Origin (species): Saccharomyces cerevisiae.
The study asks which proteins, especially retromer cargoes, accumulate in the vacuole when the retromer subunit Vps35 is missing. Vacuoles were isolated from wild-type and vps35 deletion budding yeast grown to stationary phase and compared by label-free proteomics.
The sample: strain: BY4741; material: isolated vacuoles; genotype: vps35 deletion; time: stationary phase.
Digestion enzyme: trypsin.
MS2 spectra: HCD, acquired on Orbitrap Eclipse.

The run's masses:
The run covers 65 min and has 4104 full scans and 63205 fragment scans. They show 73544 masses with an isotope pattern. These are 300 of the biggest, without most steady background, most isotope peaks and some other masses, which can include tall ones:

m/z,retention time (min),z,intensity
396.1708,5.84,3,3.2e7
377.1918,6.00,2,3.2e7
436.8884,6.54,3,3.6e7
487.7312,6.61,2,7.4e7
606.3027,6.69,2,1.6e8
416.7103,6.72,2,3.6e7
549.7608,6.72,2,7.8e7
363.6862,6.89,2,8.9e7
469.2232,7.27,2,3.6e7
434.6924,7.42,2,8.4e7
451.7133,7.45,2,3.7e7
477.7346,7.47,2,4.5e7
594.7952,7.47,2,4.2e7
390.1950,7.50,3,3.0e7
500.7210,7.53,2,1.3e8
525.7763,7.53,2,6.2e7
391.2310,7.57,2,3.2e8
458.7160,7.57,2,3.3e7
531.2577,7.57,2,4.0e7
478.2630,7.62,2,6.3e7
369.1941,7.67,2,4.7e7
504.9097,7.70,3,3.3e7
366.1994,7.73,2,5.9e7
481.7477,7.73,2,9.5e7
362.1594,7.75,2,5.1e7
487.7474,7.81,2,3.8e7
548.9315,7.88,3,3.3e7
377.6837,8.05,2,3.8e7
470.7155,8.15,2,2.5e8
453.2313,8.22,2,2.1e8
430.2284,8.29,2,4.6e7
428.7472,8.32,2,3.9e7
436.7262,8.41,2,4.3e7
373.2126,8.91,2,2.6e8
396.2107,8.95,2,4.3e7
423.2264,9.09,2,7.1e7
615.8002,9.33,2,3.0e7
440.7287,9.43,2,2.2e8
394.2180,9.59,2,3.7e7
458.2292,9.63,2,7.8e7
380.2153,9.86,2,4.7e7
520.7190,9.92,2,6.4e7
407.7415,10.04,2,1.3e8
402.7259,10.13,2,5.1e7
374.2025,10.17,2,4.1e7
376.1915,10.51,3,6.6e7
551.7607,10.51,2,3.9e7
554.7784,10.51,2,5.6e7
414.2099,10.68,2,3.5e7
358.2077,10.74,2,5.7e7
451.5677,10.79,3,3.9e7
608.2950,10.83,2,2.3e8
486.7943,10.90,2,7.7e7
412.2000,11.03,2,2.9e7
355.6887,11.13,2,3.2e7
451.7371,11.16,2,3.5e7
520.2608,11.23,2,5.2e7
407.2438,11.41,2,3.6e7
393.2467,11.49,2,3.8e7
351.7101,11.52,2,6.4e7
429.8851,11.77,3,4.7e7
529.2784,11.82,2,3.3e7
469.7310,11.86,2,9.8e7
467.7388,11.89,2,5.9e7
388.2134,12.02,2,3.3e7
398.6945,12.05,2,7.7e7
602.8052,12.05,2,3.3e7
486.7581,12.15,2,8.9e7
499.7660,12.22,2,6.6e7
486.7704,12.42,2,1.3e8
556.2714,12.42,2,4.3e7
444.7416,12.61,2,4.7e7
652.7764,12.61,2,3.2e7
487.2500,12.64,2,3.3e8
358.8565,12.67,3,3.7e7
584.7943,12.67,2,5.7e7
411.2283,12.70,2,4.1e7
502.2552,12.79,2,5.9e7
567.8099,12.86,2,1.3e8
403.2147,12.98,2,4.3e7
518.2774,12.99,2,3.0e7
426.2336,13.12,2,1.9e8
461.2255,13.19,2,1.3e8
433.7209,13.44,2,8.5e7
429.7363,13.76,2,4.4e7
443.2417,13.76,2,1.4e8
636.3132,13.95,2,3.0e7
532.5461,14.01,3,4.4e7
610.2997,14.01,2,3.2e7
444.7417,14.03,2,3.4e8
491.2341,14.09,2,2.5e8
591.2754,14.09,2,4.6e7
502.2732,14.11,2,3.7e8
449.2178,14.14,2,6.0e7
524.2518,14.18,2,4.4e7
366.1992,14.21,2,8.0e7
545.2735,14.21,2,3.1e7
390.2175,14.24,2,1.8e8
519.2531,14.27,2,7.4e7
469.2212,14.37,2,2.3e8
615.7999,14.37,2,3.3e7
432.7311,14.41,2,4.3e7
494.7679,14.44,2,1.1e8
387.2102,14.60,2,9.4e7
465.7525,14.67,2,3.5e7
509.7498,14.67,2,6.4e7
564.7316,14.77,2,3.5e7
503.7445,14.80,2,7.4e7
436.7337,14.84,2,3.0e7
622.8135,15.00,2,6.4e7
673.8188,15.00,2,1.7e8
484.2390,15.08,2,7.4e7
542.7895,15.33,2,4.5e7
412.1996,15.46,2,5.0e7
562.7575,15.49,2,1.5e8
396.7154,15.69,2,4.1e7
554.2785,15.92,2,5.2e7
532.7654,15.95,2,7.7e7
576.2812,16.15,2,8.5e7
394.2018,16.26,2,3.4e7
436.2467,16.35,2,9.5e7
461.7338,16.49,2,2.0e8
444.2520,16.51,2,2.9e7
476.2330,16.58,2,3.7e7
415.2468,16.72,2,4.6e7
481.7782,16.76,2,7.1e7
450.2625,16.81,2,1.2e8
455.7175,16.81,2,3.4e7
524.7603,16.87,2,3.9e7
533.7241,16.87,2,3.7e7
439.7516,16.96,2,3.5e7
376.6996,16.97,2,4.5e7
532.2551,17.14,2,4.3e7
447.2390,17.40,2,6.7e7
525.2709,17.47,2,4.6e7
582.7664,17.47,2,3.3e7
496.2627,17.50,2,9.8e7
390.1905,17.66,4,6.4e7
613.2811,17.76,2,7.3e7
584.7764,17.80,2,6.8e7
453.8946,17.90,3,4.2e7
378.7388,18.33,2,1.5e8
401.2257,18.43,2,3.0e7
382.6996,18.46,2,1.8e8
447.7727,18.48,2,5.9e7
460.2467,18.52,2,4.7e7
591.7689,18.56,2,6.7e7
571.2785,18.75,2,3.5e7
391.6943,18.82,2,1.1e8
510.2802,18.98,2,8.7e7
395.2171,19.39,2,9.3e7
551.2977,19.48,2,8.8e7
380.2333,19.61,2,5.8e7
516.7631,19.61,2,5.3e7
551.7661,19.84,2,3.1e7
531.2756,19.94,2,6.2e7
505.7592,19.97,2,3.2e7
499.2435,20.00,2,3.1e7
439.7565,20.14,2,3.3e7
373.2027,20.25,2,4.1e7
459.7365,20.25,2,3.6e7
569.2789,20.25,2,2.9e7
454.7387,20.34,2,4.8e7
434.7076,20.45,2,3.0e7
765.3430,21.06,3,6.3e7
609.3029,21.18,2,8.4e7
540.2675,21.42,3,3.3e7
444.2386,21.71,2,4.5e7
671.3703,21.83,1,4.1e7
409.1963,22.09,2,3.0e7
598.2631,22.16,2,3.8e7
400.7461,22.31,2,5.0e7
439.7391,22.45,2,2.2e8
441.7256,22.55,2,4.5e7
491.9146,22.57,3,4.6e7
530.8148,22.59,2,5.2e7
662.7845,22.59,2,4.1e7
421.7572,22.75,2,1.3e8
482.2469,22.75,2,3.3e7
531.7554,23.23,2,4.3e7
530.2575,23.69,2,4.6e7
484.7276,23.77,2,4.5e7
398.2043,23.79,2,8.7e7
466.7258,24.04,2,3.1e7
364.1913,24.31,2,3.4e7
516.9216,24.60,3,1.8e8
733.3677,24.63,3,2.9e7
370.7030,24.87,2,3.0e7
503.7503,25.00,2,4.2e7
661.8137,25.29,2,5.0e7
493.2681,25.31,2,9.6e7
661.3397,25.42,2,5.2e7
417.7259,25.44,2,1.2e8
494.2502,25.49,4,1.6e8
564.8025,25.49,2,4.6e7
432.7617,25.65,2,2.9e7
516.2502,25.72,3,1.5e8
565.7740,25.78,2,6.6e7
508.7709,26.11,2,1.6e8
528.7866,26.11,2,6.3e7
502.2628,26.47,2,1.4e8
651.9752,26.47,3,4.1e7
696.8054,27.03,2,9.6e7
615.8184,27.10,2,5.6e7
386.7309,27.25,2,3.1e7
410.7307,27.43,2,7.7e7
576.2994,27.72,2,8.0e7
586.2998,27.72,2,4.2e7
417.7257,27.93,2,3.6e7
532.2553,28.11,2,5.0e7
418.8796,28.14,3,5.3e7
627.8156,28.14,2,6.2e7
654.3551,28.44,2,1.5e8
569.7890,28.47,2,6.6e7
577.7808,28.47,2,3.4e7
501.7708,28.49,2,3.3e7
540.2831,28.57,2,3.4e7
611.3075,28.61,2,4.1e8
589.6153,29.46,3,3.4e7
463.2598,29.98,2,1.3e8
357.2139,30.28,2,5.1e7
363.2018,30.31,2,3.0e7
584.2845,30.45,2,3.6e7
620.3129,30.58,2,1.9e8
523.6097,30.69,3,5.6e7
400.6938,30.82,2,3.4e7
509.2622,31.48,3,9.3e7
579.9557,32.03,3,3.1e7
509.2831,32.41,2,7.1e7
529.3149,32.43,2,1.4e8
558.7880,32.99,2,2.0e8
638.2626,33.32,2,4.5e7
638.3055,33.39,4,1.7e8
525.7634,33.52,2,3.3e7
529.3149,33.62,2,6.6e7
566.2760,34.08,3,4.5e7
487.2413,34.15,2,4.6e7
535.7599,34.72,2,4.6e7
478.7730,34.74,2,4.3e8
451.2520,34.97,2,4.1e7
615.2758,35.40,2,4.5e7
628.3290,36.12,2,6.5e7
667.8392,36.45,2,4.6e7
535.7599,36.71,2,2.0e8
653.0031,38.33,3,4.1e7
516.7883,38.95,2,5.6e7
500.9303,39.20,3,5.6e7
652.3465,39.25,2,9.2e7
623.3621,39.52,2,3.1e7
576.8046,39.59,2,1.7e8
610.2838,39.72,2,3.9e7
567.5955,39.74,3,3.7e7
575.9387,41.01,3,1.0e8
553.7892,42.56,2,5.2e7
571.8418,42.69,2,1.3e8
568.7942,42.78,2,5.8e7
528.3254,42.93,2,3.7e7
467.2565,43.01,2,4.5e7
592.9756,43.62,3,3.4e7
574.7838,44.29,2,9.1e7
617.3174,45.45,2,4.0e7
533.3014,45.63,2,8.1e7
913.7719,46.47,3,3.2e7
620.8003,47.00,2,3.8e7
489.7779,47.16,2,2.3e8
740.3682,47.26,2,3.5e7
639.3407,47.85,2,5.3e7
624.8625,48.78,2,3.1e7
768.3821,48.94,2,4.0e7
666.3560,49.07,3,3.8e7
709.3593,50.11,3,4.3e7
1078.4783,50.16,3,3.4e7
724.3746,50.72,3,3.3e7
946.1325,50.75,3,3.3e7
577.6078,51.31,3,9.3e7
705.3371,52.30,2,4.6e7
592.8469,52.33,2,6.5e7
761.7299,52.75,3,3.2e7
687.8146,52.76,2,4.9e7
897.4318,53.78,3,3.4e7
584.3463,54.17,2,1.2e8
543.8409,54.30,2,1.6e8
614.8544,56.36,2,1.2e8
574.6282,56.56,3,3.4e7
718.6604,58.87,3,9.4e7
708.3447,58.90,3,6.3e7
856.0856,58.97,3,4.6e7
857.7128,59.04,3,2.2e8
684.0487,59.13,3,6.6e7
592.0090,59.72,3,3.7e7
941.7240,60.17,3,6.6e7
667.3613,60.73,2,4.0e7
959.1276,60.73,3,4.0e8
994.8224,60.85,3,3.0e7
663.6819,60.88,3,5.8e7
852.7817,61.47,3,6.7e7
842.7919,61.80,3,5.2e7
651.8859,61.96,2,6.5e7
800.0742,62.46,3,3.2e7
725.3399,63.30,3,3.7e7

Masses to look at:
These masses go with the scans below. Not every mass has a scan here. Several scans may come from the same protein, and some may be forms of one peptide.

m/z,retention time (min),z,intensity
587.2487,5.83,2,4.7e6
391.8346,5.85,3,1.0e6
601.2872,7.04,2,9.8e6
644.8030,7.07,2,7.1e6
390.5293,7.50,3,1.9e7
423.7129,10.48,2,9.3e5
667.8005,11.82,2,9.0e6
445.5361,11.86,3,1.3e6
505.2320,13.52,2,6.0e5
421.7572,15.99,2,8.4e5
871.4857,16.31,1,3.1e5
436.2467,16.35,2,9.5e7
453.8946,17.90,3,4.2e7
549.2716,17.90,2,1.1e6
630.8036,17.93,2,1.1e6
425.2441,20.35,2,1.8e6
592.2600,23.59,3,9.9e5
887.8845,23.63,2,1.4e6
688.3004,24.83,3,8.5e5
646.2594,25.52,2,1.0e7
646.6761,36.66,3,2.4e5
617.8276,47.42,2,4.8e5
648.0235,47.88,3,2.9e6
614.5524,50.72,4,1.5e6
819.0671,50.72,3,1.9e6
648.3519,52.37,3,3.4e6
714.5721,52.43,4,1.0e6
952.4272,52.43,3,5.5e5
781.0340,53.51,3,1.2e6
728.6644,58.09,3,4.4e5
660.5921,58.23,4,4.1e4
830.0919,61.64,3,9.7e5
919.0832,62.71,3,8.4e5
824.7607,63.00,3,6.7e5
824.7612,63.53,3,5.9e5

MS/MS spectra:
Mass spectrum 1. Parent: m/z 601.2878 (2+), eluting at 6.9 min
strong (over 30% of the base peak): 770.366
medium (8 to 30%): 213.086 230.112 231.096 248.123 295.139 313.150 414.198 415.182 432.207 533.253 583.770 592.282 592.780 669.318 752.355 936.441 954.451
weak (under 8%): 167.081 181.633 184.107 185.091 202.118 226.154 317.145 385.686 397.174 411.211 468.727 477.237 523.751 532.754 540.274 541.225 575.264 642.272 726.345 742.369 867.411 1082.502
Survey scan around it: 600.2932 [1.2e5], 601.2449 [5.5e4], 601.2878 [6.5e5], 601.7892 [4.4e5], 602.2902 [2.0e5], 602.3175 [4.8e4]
Best hit: KPENAETPSQT
Confidence: 99%
From: Sterol 24-C-methyltransferase ERG6 (ERG6, P25087)
Peak labels:
y2	248.123
y4	432.207
y5	533.253
b2	226.154
b5	540.274
b6	669.318
b7	770.366
b7^2	385.686
b8	867.411
b9	954.451
b10	1082.502
y2-H2O	230.112
y2-NH3	231.096
y3-H2O	317.145
y4-H2O	414.198
y4-NH3	415.182
b7-H2O	752.355
b9-H2O	936.441
b9-H2O^2	468.727
b10-H2O^2	532.754
a7	742.369
precursor-H2O^2	592.282
internal PS-H2O	167.081
internal PS	185.091
internal PSQ-H2O	295.139
internal PSQ	313.150
internal PENAE	541.225
internal PENAET	642.272
precursor-H2O^2 isotope	592.780

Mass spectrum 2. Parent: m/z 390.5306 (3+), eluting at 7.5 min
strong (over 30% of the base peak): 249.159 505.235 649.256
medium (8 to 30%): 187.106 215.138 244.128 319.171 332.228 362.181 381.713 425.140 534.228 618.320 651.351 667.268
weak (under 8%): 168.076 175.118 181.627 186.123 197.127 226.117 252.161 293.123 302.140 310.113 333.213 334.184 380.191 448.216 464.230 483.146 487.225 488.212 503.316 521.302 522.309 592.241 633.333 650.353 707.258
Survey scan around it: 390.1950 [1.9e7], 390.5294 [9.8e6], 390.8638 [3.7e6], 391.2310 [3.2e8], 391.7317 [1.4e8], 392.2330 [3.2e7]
Best hit: ELHGDDIGK(+58.01)K
Confidence: 25%
Next best: ELHGDDIGKK(+58.01) (confidence 10%); anything else (confidence 65%)
Localization is not certain.
From: Sterol 24-C-methyltransferase ERG6 (ERG6, P25087), if the peptide is right
Peak labels (top candidate):
y2	333.213
y4	503.316
y4^2	252.161
y8^2	464.230
b3	380.191
b6	667.268
y3-NH3^2	187.106
b3-H2O	362.181
b5-H2O	534.228
b6-H2O	649.256
a2	215.138
internal HGD	310.113
internal HGDD	425.140

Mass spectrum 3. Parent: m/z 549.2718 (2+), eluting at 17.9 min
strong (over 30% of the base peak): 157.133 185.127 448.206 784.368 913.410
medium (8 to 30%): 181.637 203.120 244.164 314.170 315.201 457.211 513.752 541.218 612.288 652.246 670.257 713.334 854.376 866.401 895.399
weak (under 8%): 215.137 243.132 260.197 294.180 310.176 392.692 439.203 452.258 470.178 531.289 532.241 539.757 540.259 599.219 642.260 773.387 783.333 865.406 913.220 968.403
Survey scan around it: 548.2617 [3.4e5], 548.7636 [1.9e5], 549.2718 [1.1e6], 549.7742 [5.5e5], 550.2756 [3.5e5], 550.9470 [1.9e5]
Best hit: AIEATC(+57.02)HAPK
Confidence: 99%
From: Sterol 24-C-methyltransferase ERG6 (ERG6, P25087)
Peak labels:
y2	244.164
y3	315.201
y4	452.258
y5	612.288
y6	713.334
y7	784.368
y7^2	392.692
y8	913.410
y8^2	457.211
y9^2	513.752
b2	185.127
b3	314.170
b7	783.333
b8	854.376
y8-H2O	895.399
y8-H2O^2	448.206
a2	157.133
precursor-H2O^2	540.259
internal IE-CO	215.137
internal IE	243.132
internal ATC(+57.02)H	470.178

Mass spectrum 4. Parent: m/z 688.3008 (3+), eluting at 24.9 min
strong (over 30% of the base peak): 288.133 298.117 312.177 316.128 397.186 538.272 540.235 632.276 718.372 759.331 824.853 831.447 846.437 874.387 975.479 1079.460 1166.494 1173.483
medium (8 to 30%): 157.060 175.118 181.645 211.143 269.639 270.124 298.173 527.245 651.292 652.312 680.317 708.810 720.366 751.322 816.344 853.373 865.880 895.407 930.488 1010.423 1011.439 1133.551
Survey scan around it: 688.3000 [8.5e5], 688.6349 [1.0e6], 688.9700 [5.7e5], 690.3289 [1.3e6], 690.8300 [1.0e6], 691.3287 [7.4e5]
Best hit: EWVMTDKYDENNPEHR
Confidence: 99%
From: Sterol 24-C-methyltransferase ERG6 (ERG6, P25087)
Peak labels:
y1	175.118
y2	312.177
y4	538.272
y4^2	269.639
y5	652.312
y7	895.407
y8	1010.423
y9	1173.483
y10^2	651.292
y11^2	708.810
y12^2	759.331
y13^2	824.853
y14^2	874.387
b2	316.128
y13-NH3^2	816.344
y14-NH3^2	865.880
b2-H2O	298.117
b3-H2O	397.186
a2	288.133

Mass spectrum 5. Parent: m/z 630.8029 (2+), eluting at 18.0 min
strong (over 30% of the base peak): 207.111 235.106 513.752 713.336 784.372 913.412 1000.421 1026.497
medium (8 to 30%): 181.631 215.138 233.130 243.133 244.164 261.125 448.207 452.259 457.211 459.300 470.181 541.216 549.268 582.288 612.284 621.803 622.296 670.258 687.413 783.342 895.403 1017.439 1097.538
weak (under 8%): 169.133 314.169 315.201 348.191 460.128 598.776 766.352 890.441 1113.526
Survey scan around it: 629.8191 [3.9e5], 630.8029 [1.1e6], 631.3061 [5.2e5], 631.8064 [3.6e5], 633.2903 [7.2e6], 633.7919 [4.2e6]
Compared with scan 3, this peptide measures about 163.06 Da heavier. The two peak together, so the shorter may have broken off the longer in the ion source. The peaks in common include that scan's y3, y4, y5, y6, y7, y8, y8^2 and y9^2. Shifted by that mass: that scan's b2 to 348.191 (b3 here), b8 to 1017.439 (b9 here).
Best hit: YAIEATC(+57.02)HAPK
Confidence: 99%
From: Sterol 24-C-methyltransferase ERG6 (ERG6, P25087)
Peak labels:
y2	244.164
y3	315.201
y4	452.259
y5	612.284
y6	713.336
y7	784.372
y8	913.412
y8^2	457.211
y9	1026.497
y9^2	513.752
y10	1097.538
y10^2	549.268
b2	235.106
b3	348.191
b9	1017.439
y8-H2O	895.403
y8-H2O^2	448.207
a2	207.111
internal IE-CO	215.138
internal IE	243.133
internal AIE	314.169
internal ATC(+57.02)H	470.181

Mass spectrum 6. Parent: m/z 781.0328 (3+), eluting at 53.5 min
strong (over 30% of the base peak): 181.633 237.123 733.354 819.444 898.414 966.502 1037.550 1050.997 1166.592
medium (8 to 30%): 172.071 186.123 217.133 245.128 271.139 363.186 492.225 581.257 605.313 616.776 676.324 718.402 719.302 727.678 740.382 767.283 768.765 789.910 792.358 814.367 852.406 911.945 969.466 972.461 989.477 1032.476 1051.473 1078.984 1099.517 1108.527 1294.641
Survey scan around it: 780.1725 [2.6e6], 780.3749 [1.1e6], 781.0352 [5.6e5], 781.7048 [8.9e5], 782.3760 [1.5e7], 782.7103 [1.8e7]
Best hit: NGVQFPAFTFENHAETEAFGK
Confidence: 90%
From: Mannan polymerase I complex VAN1 subunit (VAN1, P23642)
Peak labels:
y8	852.406
y11^2	616.776
y14^2	814.367
y16^2	898.414
b2	172.071
b3	271.139
y2-H2O	186.123

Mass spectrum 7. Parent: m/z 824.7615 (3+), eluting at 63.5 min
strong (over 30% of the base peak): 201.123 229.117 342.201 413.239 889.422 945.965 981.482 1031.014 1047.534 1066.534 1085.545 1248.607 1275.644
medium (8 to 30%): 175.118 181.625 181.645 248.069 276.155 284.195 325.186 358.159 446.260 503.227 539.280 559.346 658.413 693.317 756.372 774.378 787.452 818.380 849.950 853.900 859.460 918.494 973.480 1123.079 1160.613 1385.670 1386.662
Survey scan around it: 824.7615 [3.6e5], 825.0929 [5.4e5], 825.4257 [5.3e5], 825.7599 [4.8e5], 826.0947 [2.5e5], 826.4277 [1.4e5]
Best hit: SC(+57.02)VGVASLPLNVDLEMEVIAVEK
Confidence: 99%
From: Protein MMF1, mitochondrial (MMF1, P40185)
Peak labels:
y2	276.155
y4	446.260
y5	559.346
y6	658.413
y7	787.452
y8	918.494
y9	1047.534
y10	1160.613
y11	1275.644
y15^2	849.950
b2	248.069
b5	503.227
b8	774.378
b8-H2O	756.372
internal VIA	284.195
internal PLN	325.186
internal DLE	358.159
internal PLNVD	539.280
Likely co-fragmented peptide: DLLAVAIAASYHYPEIEDLVDR (3+), giving y1 175.118, b2 229.117, b3 342.201, b4 413.239, y9 1085.545, y10 1248.607, y11 1385.670

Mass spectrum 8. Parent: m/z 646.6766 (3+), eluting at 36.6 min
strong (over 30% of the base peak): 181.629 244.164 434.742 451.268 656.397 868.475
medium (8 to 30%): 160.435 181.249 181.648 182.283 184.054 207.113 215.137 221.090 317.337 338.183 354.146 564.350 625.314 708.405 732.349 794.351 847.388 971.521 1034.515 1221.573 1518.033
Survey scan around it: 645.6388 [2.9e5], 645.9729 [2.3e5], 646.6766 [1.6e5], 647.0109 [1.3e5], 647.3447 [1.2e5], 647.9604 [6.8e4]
Best hit: LSHIIGSSTSSPDGLLEPK
Confidence: 90%
From: Putative transcription factor SEF1 (SEF1, P34228)
Peak labels:
y2	244.164
y6	656.397
y8	868.475
y8^2	434.742
b3	338.183
b4	451.268
b5	564.350
b7	708.405
internal PDGLLE	625.314

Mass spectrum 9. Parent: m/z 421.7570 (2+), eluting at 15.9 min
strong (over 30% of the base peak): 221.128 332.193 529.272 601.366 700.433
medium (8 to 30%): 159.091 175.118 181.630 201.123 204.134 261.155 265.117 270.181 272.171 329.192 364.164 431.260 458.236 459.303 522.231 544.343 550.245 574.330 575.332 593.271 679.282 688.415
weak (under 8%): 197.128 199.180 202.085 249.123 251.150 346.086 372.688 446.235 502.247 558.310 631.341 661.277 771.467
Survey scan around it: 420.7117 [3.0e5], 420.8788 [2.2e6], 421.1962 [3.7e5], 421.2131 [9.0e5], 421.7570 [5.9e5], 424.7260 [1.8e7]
Best hit: AAVGLVAGGK
Confidence: 99%
From: Sterol 24-C-methyltransferase ERG6 (ERG6, P25087)
Peak labels:
y2	204.134
y3	261.155
y4	332.193
y5	431.260
y6	544.343
y7	601.366
y8	700.433
y9	771.467
internal VGL	270.181

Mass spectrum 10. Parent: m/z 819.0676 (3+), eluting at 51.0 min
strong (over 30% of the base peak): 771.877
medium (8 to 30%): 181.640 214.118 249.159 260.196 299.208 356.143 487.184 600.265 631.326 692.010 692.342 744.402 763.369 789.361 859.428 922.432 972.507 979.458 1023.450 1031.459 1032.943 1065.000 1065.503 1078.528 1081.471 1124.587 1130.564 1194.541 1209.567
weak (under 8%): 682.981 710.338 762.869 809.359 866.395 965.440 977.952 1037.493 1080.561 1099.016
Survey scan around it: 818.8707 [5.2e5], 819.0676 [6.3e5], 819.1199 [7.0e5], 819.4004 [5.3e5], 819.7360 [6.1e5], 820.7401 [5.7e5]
Best hit: VGGLPHYTIWHIYEPSDDDLK
Confidence: 90%
From: Mannan polymerase I complex VAN1 subunit (VAN1, P23642)
Peak labels:
y2	260.196
y7	789.361
y9	1081.471
y10	1194.541
y17^2	1065.000
b3	214.118
b10	1124.587
b11^2	631.326
y17^2 isotope	1065.503

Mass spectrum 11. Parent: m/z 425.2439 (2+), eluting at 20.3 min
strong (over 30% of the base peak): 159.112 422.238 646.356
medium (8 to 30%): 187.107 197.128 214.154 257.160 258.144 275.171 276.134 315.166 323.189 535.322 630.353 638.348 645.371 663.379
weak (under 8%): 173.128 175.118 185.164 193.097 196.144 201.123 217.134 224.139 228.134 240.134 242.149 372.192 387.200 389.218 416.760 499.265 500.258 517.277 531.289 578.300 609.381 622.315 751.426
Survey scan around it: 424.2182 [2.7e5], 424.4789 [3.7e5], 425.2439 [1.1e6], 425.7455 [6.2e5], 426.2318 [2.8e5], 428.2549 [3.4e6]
Best hit: SVQIFQK
Confidence: 98%
From: Mannan polymerase I complex VAN1 subunit (VAN1, P23642)
Peak labels:
y2	275.171
y3	422.238
y4	535.322
y5	663.379
b2	187.107
b3	315.166
y2-H2O	257.160
y2-NH3	258.144
y5-NH3	646.356
a2	159.112
internal QI-CO	214.154
internal VQ	228.134
internal QI	242.149
internal FQ	276.134
internal QIF	389.218
internal QIFQ	517.277

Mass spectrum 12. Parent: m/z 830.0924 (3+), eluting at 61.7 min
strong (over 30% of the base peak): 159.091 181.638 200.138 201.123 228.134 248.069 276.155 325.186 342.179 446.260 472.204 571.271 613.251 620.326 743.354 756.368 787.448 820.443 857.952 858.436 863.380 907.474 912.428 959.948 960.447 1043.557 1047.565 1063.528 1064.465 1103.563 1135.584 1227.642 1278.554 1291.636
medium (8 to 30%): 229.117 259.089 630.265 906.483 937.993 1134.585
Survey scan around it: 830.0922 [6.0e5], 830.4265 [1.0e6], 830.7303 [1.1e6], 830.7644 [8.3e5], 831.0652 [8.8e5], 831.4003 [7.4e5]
Relative to scan 7, this peptide measures about 15.99 Da heavier. Recurring here: scan 7's b2, y2, y4 and y7. Moved by the same mass, divided by the ion's charge: scan 7's y9 to 1063.528, y11 to 1291.636, y15^2 to 857.952.
Best hit: SC(+57.02)VGVASLPLNVDLEM(+15.99)EVIAVEK
Confidence: 90%
From: Protein MMF1, mitochondrial (MMF1, P40185)
Peak labels:
y2	276.155
y4	446.260
y7	787.448
y9	1063.528
y11	1291.636
y15^2	857.952
b2	248.069
y11-CH4SO	1227.642
b8-H2O	756.368
internal GVA	228.134
internal PLN	325.186

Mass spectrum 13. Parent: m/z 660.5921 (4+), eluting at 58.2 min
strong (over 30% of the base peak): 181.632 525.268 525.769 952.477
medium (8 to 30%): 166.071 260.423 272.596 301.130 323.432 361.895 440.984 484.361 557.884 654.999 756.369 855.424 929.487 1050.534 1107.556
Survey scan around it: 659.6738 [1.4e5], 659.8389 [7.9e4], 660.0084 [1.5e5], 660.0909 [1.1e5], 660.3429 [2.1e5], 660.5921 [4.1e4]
Best hit: unknown

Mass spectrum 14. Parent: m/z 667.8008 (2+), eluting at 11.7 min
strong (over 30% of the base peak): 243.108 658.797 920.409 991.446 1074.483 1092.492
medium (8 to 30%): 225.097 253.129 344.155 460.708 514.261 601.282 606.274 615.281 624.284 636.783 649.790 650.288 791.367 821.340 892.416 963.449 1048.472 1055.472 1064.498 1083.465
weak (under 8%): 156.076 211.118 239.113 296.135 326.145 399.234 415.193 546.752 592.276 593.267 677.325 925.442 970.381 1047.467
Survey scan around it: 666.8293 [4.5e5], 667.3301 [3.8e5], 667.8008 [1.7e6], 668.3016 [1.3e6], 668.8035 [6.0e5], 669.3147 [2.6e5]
Best hit: RLEDYNEATHS
Confidence: 99%
From: Sterol 24-C-methyltransferase ERG6 (ERG6, P25087)
Peak labels:
y2	243.108
y3	344.155
y4	415.193
y7	821.340
b3	399.234
b4	514.261
b5	677.325
b6	791.367
b7	920.409
b7^2	460.708
b8	991.446
b9	1092.492
b9^2	546.752
b10^2	615.281
y2-H2O	225.097
y3-H2O	326.145
b9-H2O	1074.483
b10-H2O^2	606.274
a7	892.416
a8	963.449
a9	1064.498
precursor-H2O^2	658.797
internal TH-CO	211.118
internal TH	239.113

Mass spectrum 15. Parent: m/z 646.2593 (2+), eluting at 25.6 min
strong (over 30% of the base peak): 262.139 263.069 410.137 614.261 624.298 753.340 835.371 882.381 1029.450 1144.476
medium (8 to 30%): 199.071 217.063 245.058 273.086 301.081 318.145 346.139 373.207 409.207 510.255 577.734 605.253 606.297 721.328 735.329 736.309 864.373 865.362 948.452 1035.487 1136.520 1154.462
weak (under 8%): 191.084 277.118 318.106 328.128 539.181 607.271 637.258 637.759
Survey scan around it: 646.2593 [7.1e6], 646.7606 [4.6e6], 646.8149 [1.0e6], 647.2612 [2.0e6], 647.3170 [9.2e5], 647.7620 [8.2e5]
Best hit: M(+15.99)DFEENTFDK
Confidence: 99%
From: Sterol 24-C-methyltransferase ERG6 (ERG6, P25087)
Peak labels:
y2	262.139
y3	409.207
y4	510.255
y5	624.298
y6	753.340
y7	882.381
y8	1029.450
y9	1144.476
b2	263.069
b3	410.137
b4	539.181
y5-NH3	607.271
y6-H2O	735.329
y6-NH3	736.309
y7-H2O	864.373
y7-NH3	865.362
b2-CH4SO	199.071
b2-H2O	245.058
b3-CH4SO	346.139
precursor-CH4SO^2	614.261
precursor-H2O^2	637.258
internal FE	277.118
precursor-H2O^2 isotope	637.759
Likely co-fragmented peptide: GVTSLNDC(+57.02)GLTR (2+), giving y5 606.297, y6 721.328, y7 835.371, y8 948.452, y9 1035.487

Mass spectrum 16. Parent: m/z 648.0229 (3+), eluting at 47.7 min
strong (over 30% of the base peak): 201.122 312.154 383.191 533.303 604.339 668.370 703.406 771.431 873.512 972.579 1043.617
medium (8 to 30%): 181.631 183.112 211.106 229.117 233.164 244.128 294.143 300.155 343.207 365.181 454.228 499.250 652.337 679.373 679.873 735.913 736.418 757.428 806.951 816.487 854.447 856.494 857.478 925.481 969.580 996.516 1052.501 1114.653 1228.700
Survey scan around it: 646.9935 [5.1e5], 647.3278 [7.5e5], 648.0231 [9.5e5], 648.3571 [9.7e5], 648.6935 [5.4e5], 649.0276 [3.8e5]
Best hit: EVTAALENAAVGLVAGGK(+57.02)SK
Confidence: 65%
Next best: EVTAALENAAVGLVAGGKSK(+57.02) (confidence 5%); anything else (confidence 30%)
Localization is not certain.
From: Sterol 24-C-methyltransferase ERG6 (ERG6, P25087), if the peptide is right
Peak labels (top candidate):
y5	533.303
y6	604.339
y7	703.406
y8	816.487
y9	873.512
y10	972.579
y11	1043.617
y12	1114.653
y13	1228.700
y14^2	679.373
y15^2	735.913
y16^2	771.431
y17^2	806.951
y18^2	857.478
b2	229.117
b2-H2O	211.106
b3-H2O	312.154
b4-H2O	383.191
b5-H2O	454.228
a2	201.122
internal TAA	244.128
y14^2 isotope	679.873
y15^2 isotope	736.418

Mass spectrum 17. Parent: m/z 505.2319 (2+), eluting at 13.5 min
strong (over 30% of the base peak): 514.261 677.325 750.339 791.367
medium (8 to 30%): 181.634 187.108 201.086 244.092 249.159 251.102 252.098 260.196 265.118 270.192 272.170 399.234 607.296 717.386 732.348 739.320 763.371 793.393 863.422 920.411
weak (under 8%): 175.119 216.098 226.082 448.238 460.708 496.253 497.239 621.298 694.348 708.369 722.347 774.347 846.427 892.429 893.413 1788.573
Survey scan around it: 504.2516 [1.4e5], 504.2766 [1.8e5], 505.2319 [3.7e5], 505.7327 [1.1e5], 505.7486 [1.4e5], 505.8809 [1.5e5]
Relative to scan 14, the neutral mass is about 325.14 Da lighter. The peaks in common include scan 14's b3, b4, b5, b6, b7 and b7^2.
Best hit: RLEDYNEA
Confidence: 99%
From: Sterol 24-C-methyltransferase ERG6 (ERG6, P25087)
Peak labels:
b2	270.192
b3	399.234
b4	514.261
b5	677.325
b6	791.367
b7	920.411
b7^2	460.708
y2-H2O	201.086
b4-H2O	496.253
b4-NH3	497.239
b6-NH3	774.347
a6	763.371
internal NE-CO	216.098
internal NE-H2O	226.082
internal NE	244.092

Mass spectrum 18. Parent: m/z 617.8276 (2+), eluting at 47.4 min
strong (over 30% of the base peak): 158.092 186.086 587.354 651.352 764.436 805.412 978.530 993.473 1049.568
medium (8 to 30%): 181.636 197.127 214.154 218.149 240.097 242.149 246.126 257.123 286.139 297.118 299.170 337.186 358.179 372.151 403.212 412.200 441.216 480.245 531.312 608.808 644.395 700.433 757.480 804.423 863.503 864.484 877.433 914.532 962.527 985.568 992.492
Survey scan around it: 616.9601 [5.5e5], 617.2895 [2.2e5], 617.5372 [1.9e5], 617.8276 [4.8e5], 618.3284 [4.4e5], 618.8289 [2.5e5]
Best hit: NAADVLPLM(+15.99)FK
Confidence: 99%
From: Mannan polymerase I complex VAN1 subunit (VAN1, P23642)
Peak labels:
y3	441.216
y5	651.352
y6	764.436
y7	863.503
y8	978.530
y9	1049.568
b2	186.086
b3	257.123
b4	372.151
y5-CH4SO	587.354
y8-CH4SO	914.532
y9-CH4SO	985.568
b3-NH3	240.097
a2	158.092
internal ADV	286.139
internal PLM(+15.99)	358.179

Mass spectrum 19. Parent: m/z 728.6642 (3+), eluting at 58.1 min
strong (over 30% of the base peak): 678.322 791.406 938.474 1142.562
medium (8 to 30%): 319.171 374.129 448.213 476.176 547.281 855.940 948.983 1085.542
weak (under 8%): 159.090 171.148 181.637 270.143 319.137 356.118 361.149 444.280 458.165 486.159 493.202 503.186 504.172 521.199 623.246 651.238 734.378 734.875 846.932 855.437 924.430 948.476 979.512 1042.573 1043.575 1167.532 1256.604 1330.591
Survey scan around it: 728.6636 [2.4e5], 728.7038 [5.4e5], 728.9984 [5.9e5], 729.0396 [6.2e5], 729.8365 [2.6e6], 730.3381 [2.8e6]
Best hit: VVTDFYEYGWGSSFHFSR
Confidence: 60%
Next best: anything else (confidence 40%)
From: Sterol 24-C-methyltransferase ERG6 (ERG6, P25087), if the peptide is right
Peak labels:
y8	924.430
y10	1167.532
y11	1330.591
a2	171.148
immonium W	159.090

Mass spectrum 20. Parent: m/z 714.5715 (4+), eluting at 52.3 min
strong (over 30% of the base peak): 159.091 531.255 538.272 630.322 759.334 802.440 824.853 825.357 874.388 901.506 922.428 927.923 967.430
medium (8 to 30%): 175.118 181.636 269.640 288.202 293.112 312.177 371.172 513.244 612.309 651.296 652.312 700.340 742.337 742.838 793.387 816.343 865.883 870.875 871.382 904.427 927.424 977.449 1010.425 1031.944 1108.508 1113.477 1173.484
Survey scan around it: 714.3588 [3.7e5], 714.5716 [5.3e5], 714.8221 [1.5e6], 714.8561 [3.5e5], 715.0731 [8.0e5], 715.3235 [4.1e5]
Compared with scan 4, this peptide measures about 792.38 Da heavier. Recurring here: scan 4's y4^2, y5, y8, y9, y10^2, y12^2, y13^2 and y14^2. Moved by the same mass: that scan's b2 to 1108.508 (b10 here).
Best hit: PGGTFAVYEWVMTDKYDENNPEHR
Confidence: 99%
From: Sterol 24-C-methyltransferase ERG6 (ERG6, P25087)
Peak labels:
y1	175.118
y2	312.177
y4	538.272
y4^2	269.640
y5	652.312
y8	1010.425
y9	1173.484
y10^2	651.296
y12^2	759.334
y13^2	824.853
y14^2	874.388
y15^2	967.430
y16^2	1031.944
y17^2	1113.477
b6	531.255
b7	630.322
b8	793.387
b9	922.428
b10	1108.508
y13-NH3^2	816.343
b6-H2O	513.244
b7-H2O	612.309
internal YE	293.112
immonium W	159.091
y13^2 isotope	825.357

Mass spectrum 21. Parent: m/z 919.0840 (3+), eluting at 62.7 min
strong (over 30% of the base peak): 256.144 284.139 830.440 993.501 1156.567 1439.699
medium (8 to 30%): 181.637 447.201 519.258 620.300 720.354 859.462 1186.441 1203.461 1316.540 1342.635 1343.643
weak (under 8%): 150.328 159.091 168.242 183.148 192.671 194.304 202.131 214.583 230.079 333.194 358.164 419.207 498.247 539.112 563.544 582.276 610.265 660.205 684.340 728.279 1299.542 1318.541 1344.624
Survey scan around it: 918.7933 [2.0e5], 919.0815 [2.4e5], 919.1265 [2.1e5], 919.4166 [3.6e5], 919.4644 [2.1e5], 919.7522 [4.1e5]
Best hit: VSEDLADNDDEIPWYYPLTGEWK
Confidence: 90%
From: Sterol 24-C-methyltransferase ERG6 (ERG6, P25087)
Peak labels:
y2	333.194
y4	519.258
y5	620.300
y7	830.440
y8	993.501
y9	1156.567
y10	1342.635
y11	1439.699
y11^2	720.354
b11	1203.461
b12	1316.540
b11-NH3	1186.441
internal DN	230.079
internal PW-CO	256.144
internal PW	284.139
internal PWY	447.201
internal PWYY	610.265
immonium W	159.091
y10 isotope	1343.643

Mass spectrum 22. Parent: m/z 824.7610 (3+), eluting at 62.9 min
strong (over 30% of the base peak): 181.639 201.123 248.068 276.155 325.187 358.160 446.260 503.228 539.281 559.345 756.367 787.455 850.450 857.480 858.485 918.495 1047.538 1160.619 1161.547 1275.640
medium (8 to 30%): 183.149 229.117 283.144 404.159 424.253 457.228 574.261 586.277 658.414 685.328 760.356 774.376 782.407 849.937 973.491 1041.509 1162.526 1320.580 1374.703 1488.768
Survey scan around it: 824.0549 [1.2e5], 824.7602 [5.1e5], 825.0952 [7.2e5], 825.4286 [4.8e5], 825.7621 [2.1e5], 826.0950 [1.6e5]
The same precursor as scan 7. Recurring here: that scan's y4, y5, y6, y7, y8, y9, y10 and y11.
Best hit: SC(+57.02)VGVASLPLNVDLEMEVIAVEK
Confidence: 99%
From: Protein MMF1, mitochondrial (MMF1, P40185)
Peak labels:
y2	276.155
y4	446.260
y5	559.345
y6	658.414
y7	787.455
y8	918.495
y9	1047.538
y10	1160.619
y11	1275.640
y12	1374.703
y13	1488.768
b2	248.068
b4	404.159
b5	503.228
b6	574.261
b8	774.376
b8-H2O	756.367
internal SL	201.123
internal DL	229.117
internal PLN	325.187
internal DLE	358.160
internal PLNV	424.253
internal VDLE	457.228
internal PLNVD	539.281

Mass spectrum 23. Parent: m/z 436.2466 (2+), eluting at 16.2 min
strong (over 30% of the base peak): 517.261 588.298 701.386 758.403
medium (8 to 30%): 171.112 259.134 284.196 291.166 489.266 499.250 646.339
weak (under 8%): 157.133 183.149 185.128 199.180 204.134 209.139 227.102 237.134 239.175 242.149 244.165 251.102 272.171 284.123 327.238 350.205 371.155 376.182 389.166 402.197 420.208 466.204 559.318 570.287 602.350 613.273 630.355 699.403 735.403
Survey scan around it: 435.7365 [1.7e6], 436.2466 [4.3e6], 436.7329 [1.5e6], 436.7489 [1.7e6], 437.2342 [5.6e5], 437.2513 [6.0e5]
Best hit: LGLAPEGSK
Confidence: 99%
From: Sterol 24-C-methyltransferase ERG6 (ERG6, P25087)
Peak labels:
y3	291.166
y4	420.208
y5	517.261
y5^2	259.134
y6	588.298
y7	701.386
y8	758.403
b2	171.112
b3	284.196
y4-H2O	402.197
y5-H2O	499.250
y6-H2O	570.287
internal LA-CO	157.133
internal LA	185.128
internal PE	227.102
internal GLA	242.149
internal PEG	284.123
internal PEGS	371.155

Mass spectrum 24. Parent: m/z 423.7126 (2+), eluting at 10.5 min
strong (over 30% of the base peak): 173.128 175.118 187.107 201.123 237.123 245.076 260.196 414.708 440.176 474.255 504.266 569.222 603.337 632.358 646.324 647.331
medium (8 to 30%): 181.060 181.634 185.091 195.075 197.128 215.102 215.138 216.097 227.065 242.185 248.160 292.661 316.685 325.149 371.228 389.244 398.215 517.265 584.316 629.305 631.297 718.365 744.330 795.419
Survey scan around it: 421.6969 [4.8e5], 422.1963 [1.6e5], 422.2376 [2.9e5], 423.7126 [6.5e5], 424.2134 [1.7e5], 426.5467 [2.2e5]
Best hit: QDVDEIK
Confidence: 95%
From: Putative transcription factor SEF1 (SEF1, P34228)
Peak labels:
y2	260.196
y3	389.244
y4	504.266
y5	603.337
y6	718.365
y2-H2O	242.185
y3-H2O	371.228
b2-NH3	227.065
b3-H2O	325.149
b4-H2O	440.176
b5-H2O	569.222
a2	216.097
precursor-H2O^2	414.708

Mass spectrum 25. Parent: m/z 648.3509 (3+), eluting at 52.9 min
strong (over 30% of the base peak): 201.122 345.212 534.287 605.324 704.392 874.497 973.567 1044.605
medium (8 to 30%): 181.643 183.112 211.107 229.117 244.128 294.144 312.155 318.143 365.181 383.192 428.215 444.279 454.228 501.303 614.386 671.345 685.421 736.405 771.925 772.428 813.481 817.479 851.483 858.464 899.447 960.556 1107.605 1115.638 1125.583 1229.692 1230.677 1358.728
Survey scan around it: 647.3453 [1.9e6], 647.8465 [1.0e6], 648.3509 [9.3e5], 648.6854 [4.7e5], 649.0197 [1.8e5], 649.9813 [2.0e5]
Best hit: EVTAALENAAVGLVAGGK(+58.01)SK
Confidence: 65%
Next best: EVTAALENAAVGLVAGGKSK(+58.01) (confidence 5%); anything else (confidence 30%)
Localization is not certain.
From: Sterol 24-C-methyltransferase ERG6 (ERG6, P25087), if the peptide is right
Peak labels (top candidate):
y5	534.287
y6	605.324
y7	704.392
y8	817.479
y9	874.497
y10	973.567
y11	1044.605
y12	1115.638
y13	1229.692
y14	1358.728
y15^2	736.405
y16^2	771.925
b2	229.117
b9	899.447
y14-NH3^2	671.345
b2-H2O	211.107
b3-H2O	312.155
b4-H2O	383.192
b5-H2O	454.228
a2	201.122
internal GK(+58.01)	244.128
internal ALEN	428.215
y16^2 isotope	772.428

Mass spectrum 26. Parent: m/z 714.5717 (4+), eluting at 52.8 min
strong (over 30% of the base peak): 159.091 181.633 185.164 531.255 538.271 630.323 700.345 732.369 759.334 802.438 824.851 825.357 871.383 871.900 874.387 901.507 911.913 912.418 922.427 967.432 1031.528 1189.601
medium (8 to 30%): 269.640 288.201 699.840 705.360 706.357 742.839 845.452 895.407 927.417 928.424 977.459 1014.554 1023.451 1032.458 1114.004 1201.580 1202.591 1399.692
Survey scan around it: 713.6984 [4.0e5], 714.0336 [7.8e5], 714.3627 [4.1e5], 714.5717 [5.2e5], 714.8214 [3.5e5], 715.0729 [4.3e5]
The same precursor as scan 20 and at about the same time. The peaks in common include scan 20's b7, b9, y4, y4^2, y12^2, y13^2, y14^2 and y15^2.
Best hit: PGGTFAVYEWVMTDKYDENNPEHR
Confidence: 90%
From: Sterol 24-C-methyltransferase ERG6 (ERG6, P25087)
Peak labels:
y4	538.271
y4^2	269.640
y7	895.407
y12^2	759.334
y13^2	824.851
y14^2	874.387
y15^2	967.432
b6	531.255
b7	630.323
b9	922.427
immonium W	159.091
y13^2 isotope	825.357

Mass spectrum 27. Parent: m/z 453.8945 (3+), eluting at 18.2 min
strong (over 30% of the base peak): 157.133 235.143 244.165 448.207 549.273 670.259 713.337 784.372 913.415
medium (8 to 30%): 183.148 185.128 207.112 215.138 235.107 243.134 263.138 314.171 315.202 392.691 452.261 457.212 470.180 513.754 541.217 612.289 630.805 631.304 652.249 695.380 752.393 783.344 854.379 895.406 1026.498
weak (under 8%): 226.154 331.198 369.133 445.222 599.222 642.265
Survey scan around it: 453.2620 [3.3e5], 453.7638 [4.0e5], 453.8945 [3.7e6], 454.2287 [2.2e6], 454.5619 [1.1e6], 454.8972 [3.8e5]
Compared with scan 5, the neutral mass is about 99.07 Da heavier. The two peak together, so the shorter may have broken off the longer in the ion source. Recurring here: scan 5's y5, y6, y7, y8, y8^2, y9, y9^2 and y10^2.
Best hit: VYAIEATC(+57.02)HAPK
Confidence: 99%
From: Sterol 24-C-methyltransferase ERG6 (ERG6, P25087)
Peak labels:
y2	244.165
y3	315.202
y4	452.261
y5	612.289
y6	713.337
y7	784.372
y7^2	392.691
y8	913.415
y8^2	457.212
y9	1026.498
y9^2	513.754
y10^2	549.273
y11^2	630.805
b2	263.138
y2-H2O	226.154
y8-H2O	895.406
y8-H2O^2	448.207
a2	235.143
internal AI-CO	157.133
internal AI	185.128
internal YA-CO	207.112
internal IE-CO	215.138
internal YA	235.107
internal IE	243.134
internal AIE	314.171
internal C(+57.02)HA	369.133
internal ATC(+57.02)H	470.180
y11^2 isotope	631.304

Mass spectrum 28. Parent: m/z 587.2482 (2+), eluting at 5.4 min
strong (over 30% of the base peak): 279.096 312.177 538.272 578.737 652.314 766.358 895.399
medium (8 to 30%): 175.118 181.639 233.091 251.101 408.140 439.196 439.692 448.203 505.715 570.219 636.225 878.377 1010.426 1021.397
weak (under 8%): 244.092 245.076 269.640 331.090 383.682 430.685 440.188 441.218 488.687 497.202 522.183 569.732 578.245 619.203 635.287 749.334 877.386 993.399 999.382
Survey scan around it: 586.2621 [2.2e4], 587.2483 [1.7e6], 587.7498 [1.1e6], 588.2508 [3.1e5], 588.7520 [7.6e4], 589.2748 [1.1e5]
Relative to scan 4, this peptide measures about 889.40 Da lighter. Shared peaks include that scan's y1, y2, y4, y4^2, y5, y7 and y8.
Best hit: YDENNPEHR
Confidence: 99%
From: Sterol 24-C-methyltransferase ERG6 (ERG6, P25087)
Peak labels:
y1	175.118
y2	312.177
y3	441.218
y4	538.272
y4^2	269.640
y5	652.314
y6	766.358
y6^2	383.682
y7	895.399
y7^2	448.203
y8	1010.426
y8^2	505.715
b2	279.096
b3	408.140
b4	522.183
b5	636.225
b8	999.382
y5-NH3	635.287
y6-NH3	749.334
y7-H2O	877.386
y7-NH3	878.377
y7-H2O^2	439.196
y7-NH3^2	439.692
y8-NH3	993.399
y8-NH3^2	497.202
b5-NH3	619.203
a2	251.101
precursor-H2O^2	578.245
precursor-NH3^2	578.737
internal EN	244.092
internal DE	245.076

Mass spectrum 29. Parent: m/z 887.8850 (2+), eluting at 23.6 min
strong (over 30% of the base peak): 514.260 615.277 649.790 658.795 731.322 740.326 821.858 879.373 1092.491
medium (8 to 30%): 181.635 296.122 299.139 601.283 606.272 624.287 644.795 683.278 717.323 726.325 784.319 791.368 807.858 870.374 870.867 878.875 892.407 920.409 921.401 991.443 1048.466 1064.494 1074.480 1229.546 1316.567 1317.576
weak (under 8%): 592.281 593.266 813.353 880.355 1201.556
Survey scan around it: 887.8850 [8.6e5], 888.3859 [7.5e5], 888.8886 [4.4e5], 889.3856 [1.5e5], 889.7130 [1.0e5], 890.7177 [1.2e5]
Against scan 14, this peptide measures about 440.17 Da heavier. Recurring here: scan 14's b4, b6, b7, b8, b9 and b10^2. Moved by the same mass: scan 14's y2 to 683.278 (y5 here), y3 to 784.319 (y6 here).
Best hit: RLEDYNEATHSYYN
Confidence: 99%
From: Sterol 24-C-methyltransferase ERG6 (ERG6, P25087)
Peak labels:
y2	296.122
y5	683.278
y6	784.319
b4	514.260
b6	791.368
b7	920.409
b8	991.443
b9	1092.491
b10	1229.546
b10^2	615.277
b11^2	658.795
b12^2	740.326
b13^2	821.858
b9-H2O	1074.480
b10-H2O^2	606.272
b11-H2O^2	649.790
b12-H2O^2	731.322
b13-NH3^2	813.353
a7	892.407
a9	1064.494
a10	1201.556
precursor-H2O^2	878.875
precursor-NH3^2	879.373

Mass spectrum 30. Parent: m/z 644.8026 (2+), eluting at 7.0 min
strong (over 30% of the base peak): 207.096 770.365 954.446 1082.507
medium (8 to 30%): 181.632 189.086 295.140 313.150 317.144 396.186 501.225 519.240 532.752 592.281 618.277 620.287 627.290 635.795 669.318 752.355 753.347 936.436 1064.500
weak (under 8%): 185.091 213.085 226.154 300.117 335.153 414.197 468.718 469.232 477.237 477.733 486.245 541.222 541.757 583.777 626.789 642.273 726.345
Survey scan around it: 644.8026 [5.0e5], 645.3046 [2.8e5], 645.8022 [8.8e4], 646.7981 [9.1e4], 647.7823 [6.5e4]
Against scan 1, the neutral mass is about 87.03 Da heavier. The two peak together, so the shorter may have broken off the longer in the ion source. Shared peaks include that scan's b2, b6, b7, b9 and b10. Shifted by that mass: that scan's y2 to 335.153 (y3 here), y4 to 519.240 (y5 here), y5 to 620.287 (y6 here).
Best hit: KPENAETPSQTS
Confidence: 99%
From: Sterol 24-C-methyltransferase ERG6 (ERG6, P25087)
Peak labels:
y2	207.096
y3	335.153
y5	519.240
y6	620.287
b2	226.154
b4	469.232
b6	669.318
b7	770.365
b9	954.446
b9^2	477.733
b10	1082.507
b10^2	541.757
b11^2	592.281
y2-H2O	189.086
y3-H2O	317.144
y5-H2O	501.225
b7-H2O	752.355
b7-NH3	753.347
b9-H2O	936.436
b9-H2O^2	468.718
b10-H2O	1064.500
b10-H2O^2	532.752
precursor-H2O^2	635.795
internal PS	185.091
internal PSQ-H2O	295.140
internal PSQ	313.150
internal TPSQ	414.197
internal PENAE	541.222
internal PENAET	642.273

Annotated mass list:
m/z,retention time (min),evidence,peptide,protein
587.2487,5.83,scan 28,YDENNPEHR,ERG6
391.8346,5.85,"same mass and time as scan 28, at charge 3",YDENNPEHR,ERG6
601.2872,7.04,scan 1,KPENAETPSQT,ERG6
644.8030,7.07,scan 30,KPENAETPSQTS,ERG6
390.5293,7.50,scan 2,ELHGDDIGK(+58.01)K (only a guess),"ERG6, if the peptide is right"
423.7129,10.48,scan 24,QDVDEIK,SEF1
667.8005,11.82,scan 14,RLEDYNEATHS,ERG6
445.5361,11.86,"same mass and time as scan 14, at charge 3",RLEDYNEATHS,ERG6
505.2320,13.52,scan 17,RLEDYNEA,ERG6
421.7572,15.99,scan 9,AAVGLVAGGK,ERG6
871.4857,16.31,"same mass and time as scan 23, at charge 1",LGLAPEGSK,ERG6
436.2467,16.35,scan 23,LGLAPEGSK,ERG6
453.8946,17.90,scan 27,VYAIEATC(+57.02)HAPK,ERG6
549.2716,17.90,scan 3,AIEATC(+57.02)HAPK,ERG6
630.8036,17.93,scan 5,YAIEATC(+57.02)HAPK,ERG6
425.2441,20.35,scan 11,SVQIFQK,VAN1
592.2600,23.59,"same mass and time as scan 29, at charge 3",RLEDYNEATHSYYN,ERG6
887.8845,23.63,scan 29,RLEDYNEATHSYYN,ERG6
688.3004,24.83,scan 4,EWVMTDKYDENNPEHR,ERG6
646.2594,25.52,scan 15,M(+15.99)DFEENTFDK,ERG6
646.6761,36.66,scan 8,LSHIIGSSTSSPDGLLEPK,SEF1
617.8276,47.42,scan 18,NAADVLPLM(+15.99)FK,VAN1
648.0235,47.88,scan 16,EVTAALENAAVGLVAGGK(+57.02)SK (uncertain),"ERG6, if the peptide is right"
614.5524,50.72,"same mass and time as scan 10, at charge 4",VGGLPHYTIWHIYEPSDDDLK,VAN1
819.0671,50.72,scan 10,VGGLPHYTIWHIYEPSDDDLK,VAN1
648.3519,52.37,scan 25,EVTAALENAAVGLVAGGK(+58.01)SK (uncertain),"ERG6, if the peptide is right"
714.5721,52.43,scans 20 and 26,PGGTFAVYEWVMTDKYDENNPEHR,ERG6
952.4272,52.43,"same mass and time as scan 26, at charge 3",PGGTFAVYEWVMTDKYDENNPEHR,ERG6
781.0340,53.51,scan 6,NGVQFPAFTFENHAETEAFGK,VAN1
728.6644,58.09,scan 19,VVTDFYEYGWGSSFHFSR (uncertain),"ERG6, if the peptide is right"
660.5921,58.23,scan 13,not assigned,-
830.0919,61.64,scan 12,SC(+57.02)VGVASLPLNVDLEM(+15.99)EVIAVEK,MMF1
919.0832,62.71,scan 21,VSEDLADNDDEIPWYYPLTGEWK,ERG6
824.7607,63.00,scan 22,SC(+57.02)VGVASLPLNVDLEMEVIAVEK,MMF1
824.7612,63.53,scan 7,SC(+57.02)VGVASLPLNVDLEMEVIAVEK,MMF1

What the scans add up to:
- Scans 1, 3, 4, 5, 9, 14, 15, 17, 20, 21, 23, 26, 27, 28, 29 and 30: 15 peptides of Sterol 24-C-methyltransferase ERG6 (ERG6, P25087). These scans cover residues 62-75, 181-202, 216-239, 273-295, 327-335, 344-353 and 367-378 of its 383 residues. Scans 2, 16, 19 and 25 may belong here too.
- Scans 6, 10, 11 and 18: 4 peptides of Mannan polymerase I complex VAN1 subunit (VAN1, P23642). These scans cover residues 201-211, 306-312, 472-492 and 501-521 of its 535 residues.
- Scans 8 and 24: 2 peptides of Putative transcription factor SEF1 (SEF1, P34228). These scans cover residues 106-112 and 573-591 of its 1148 residues.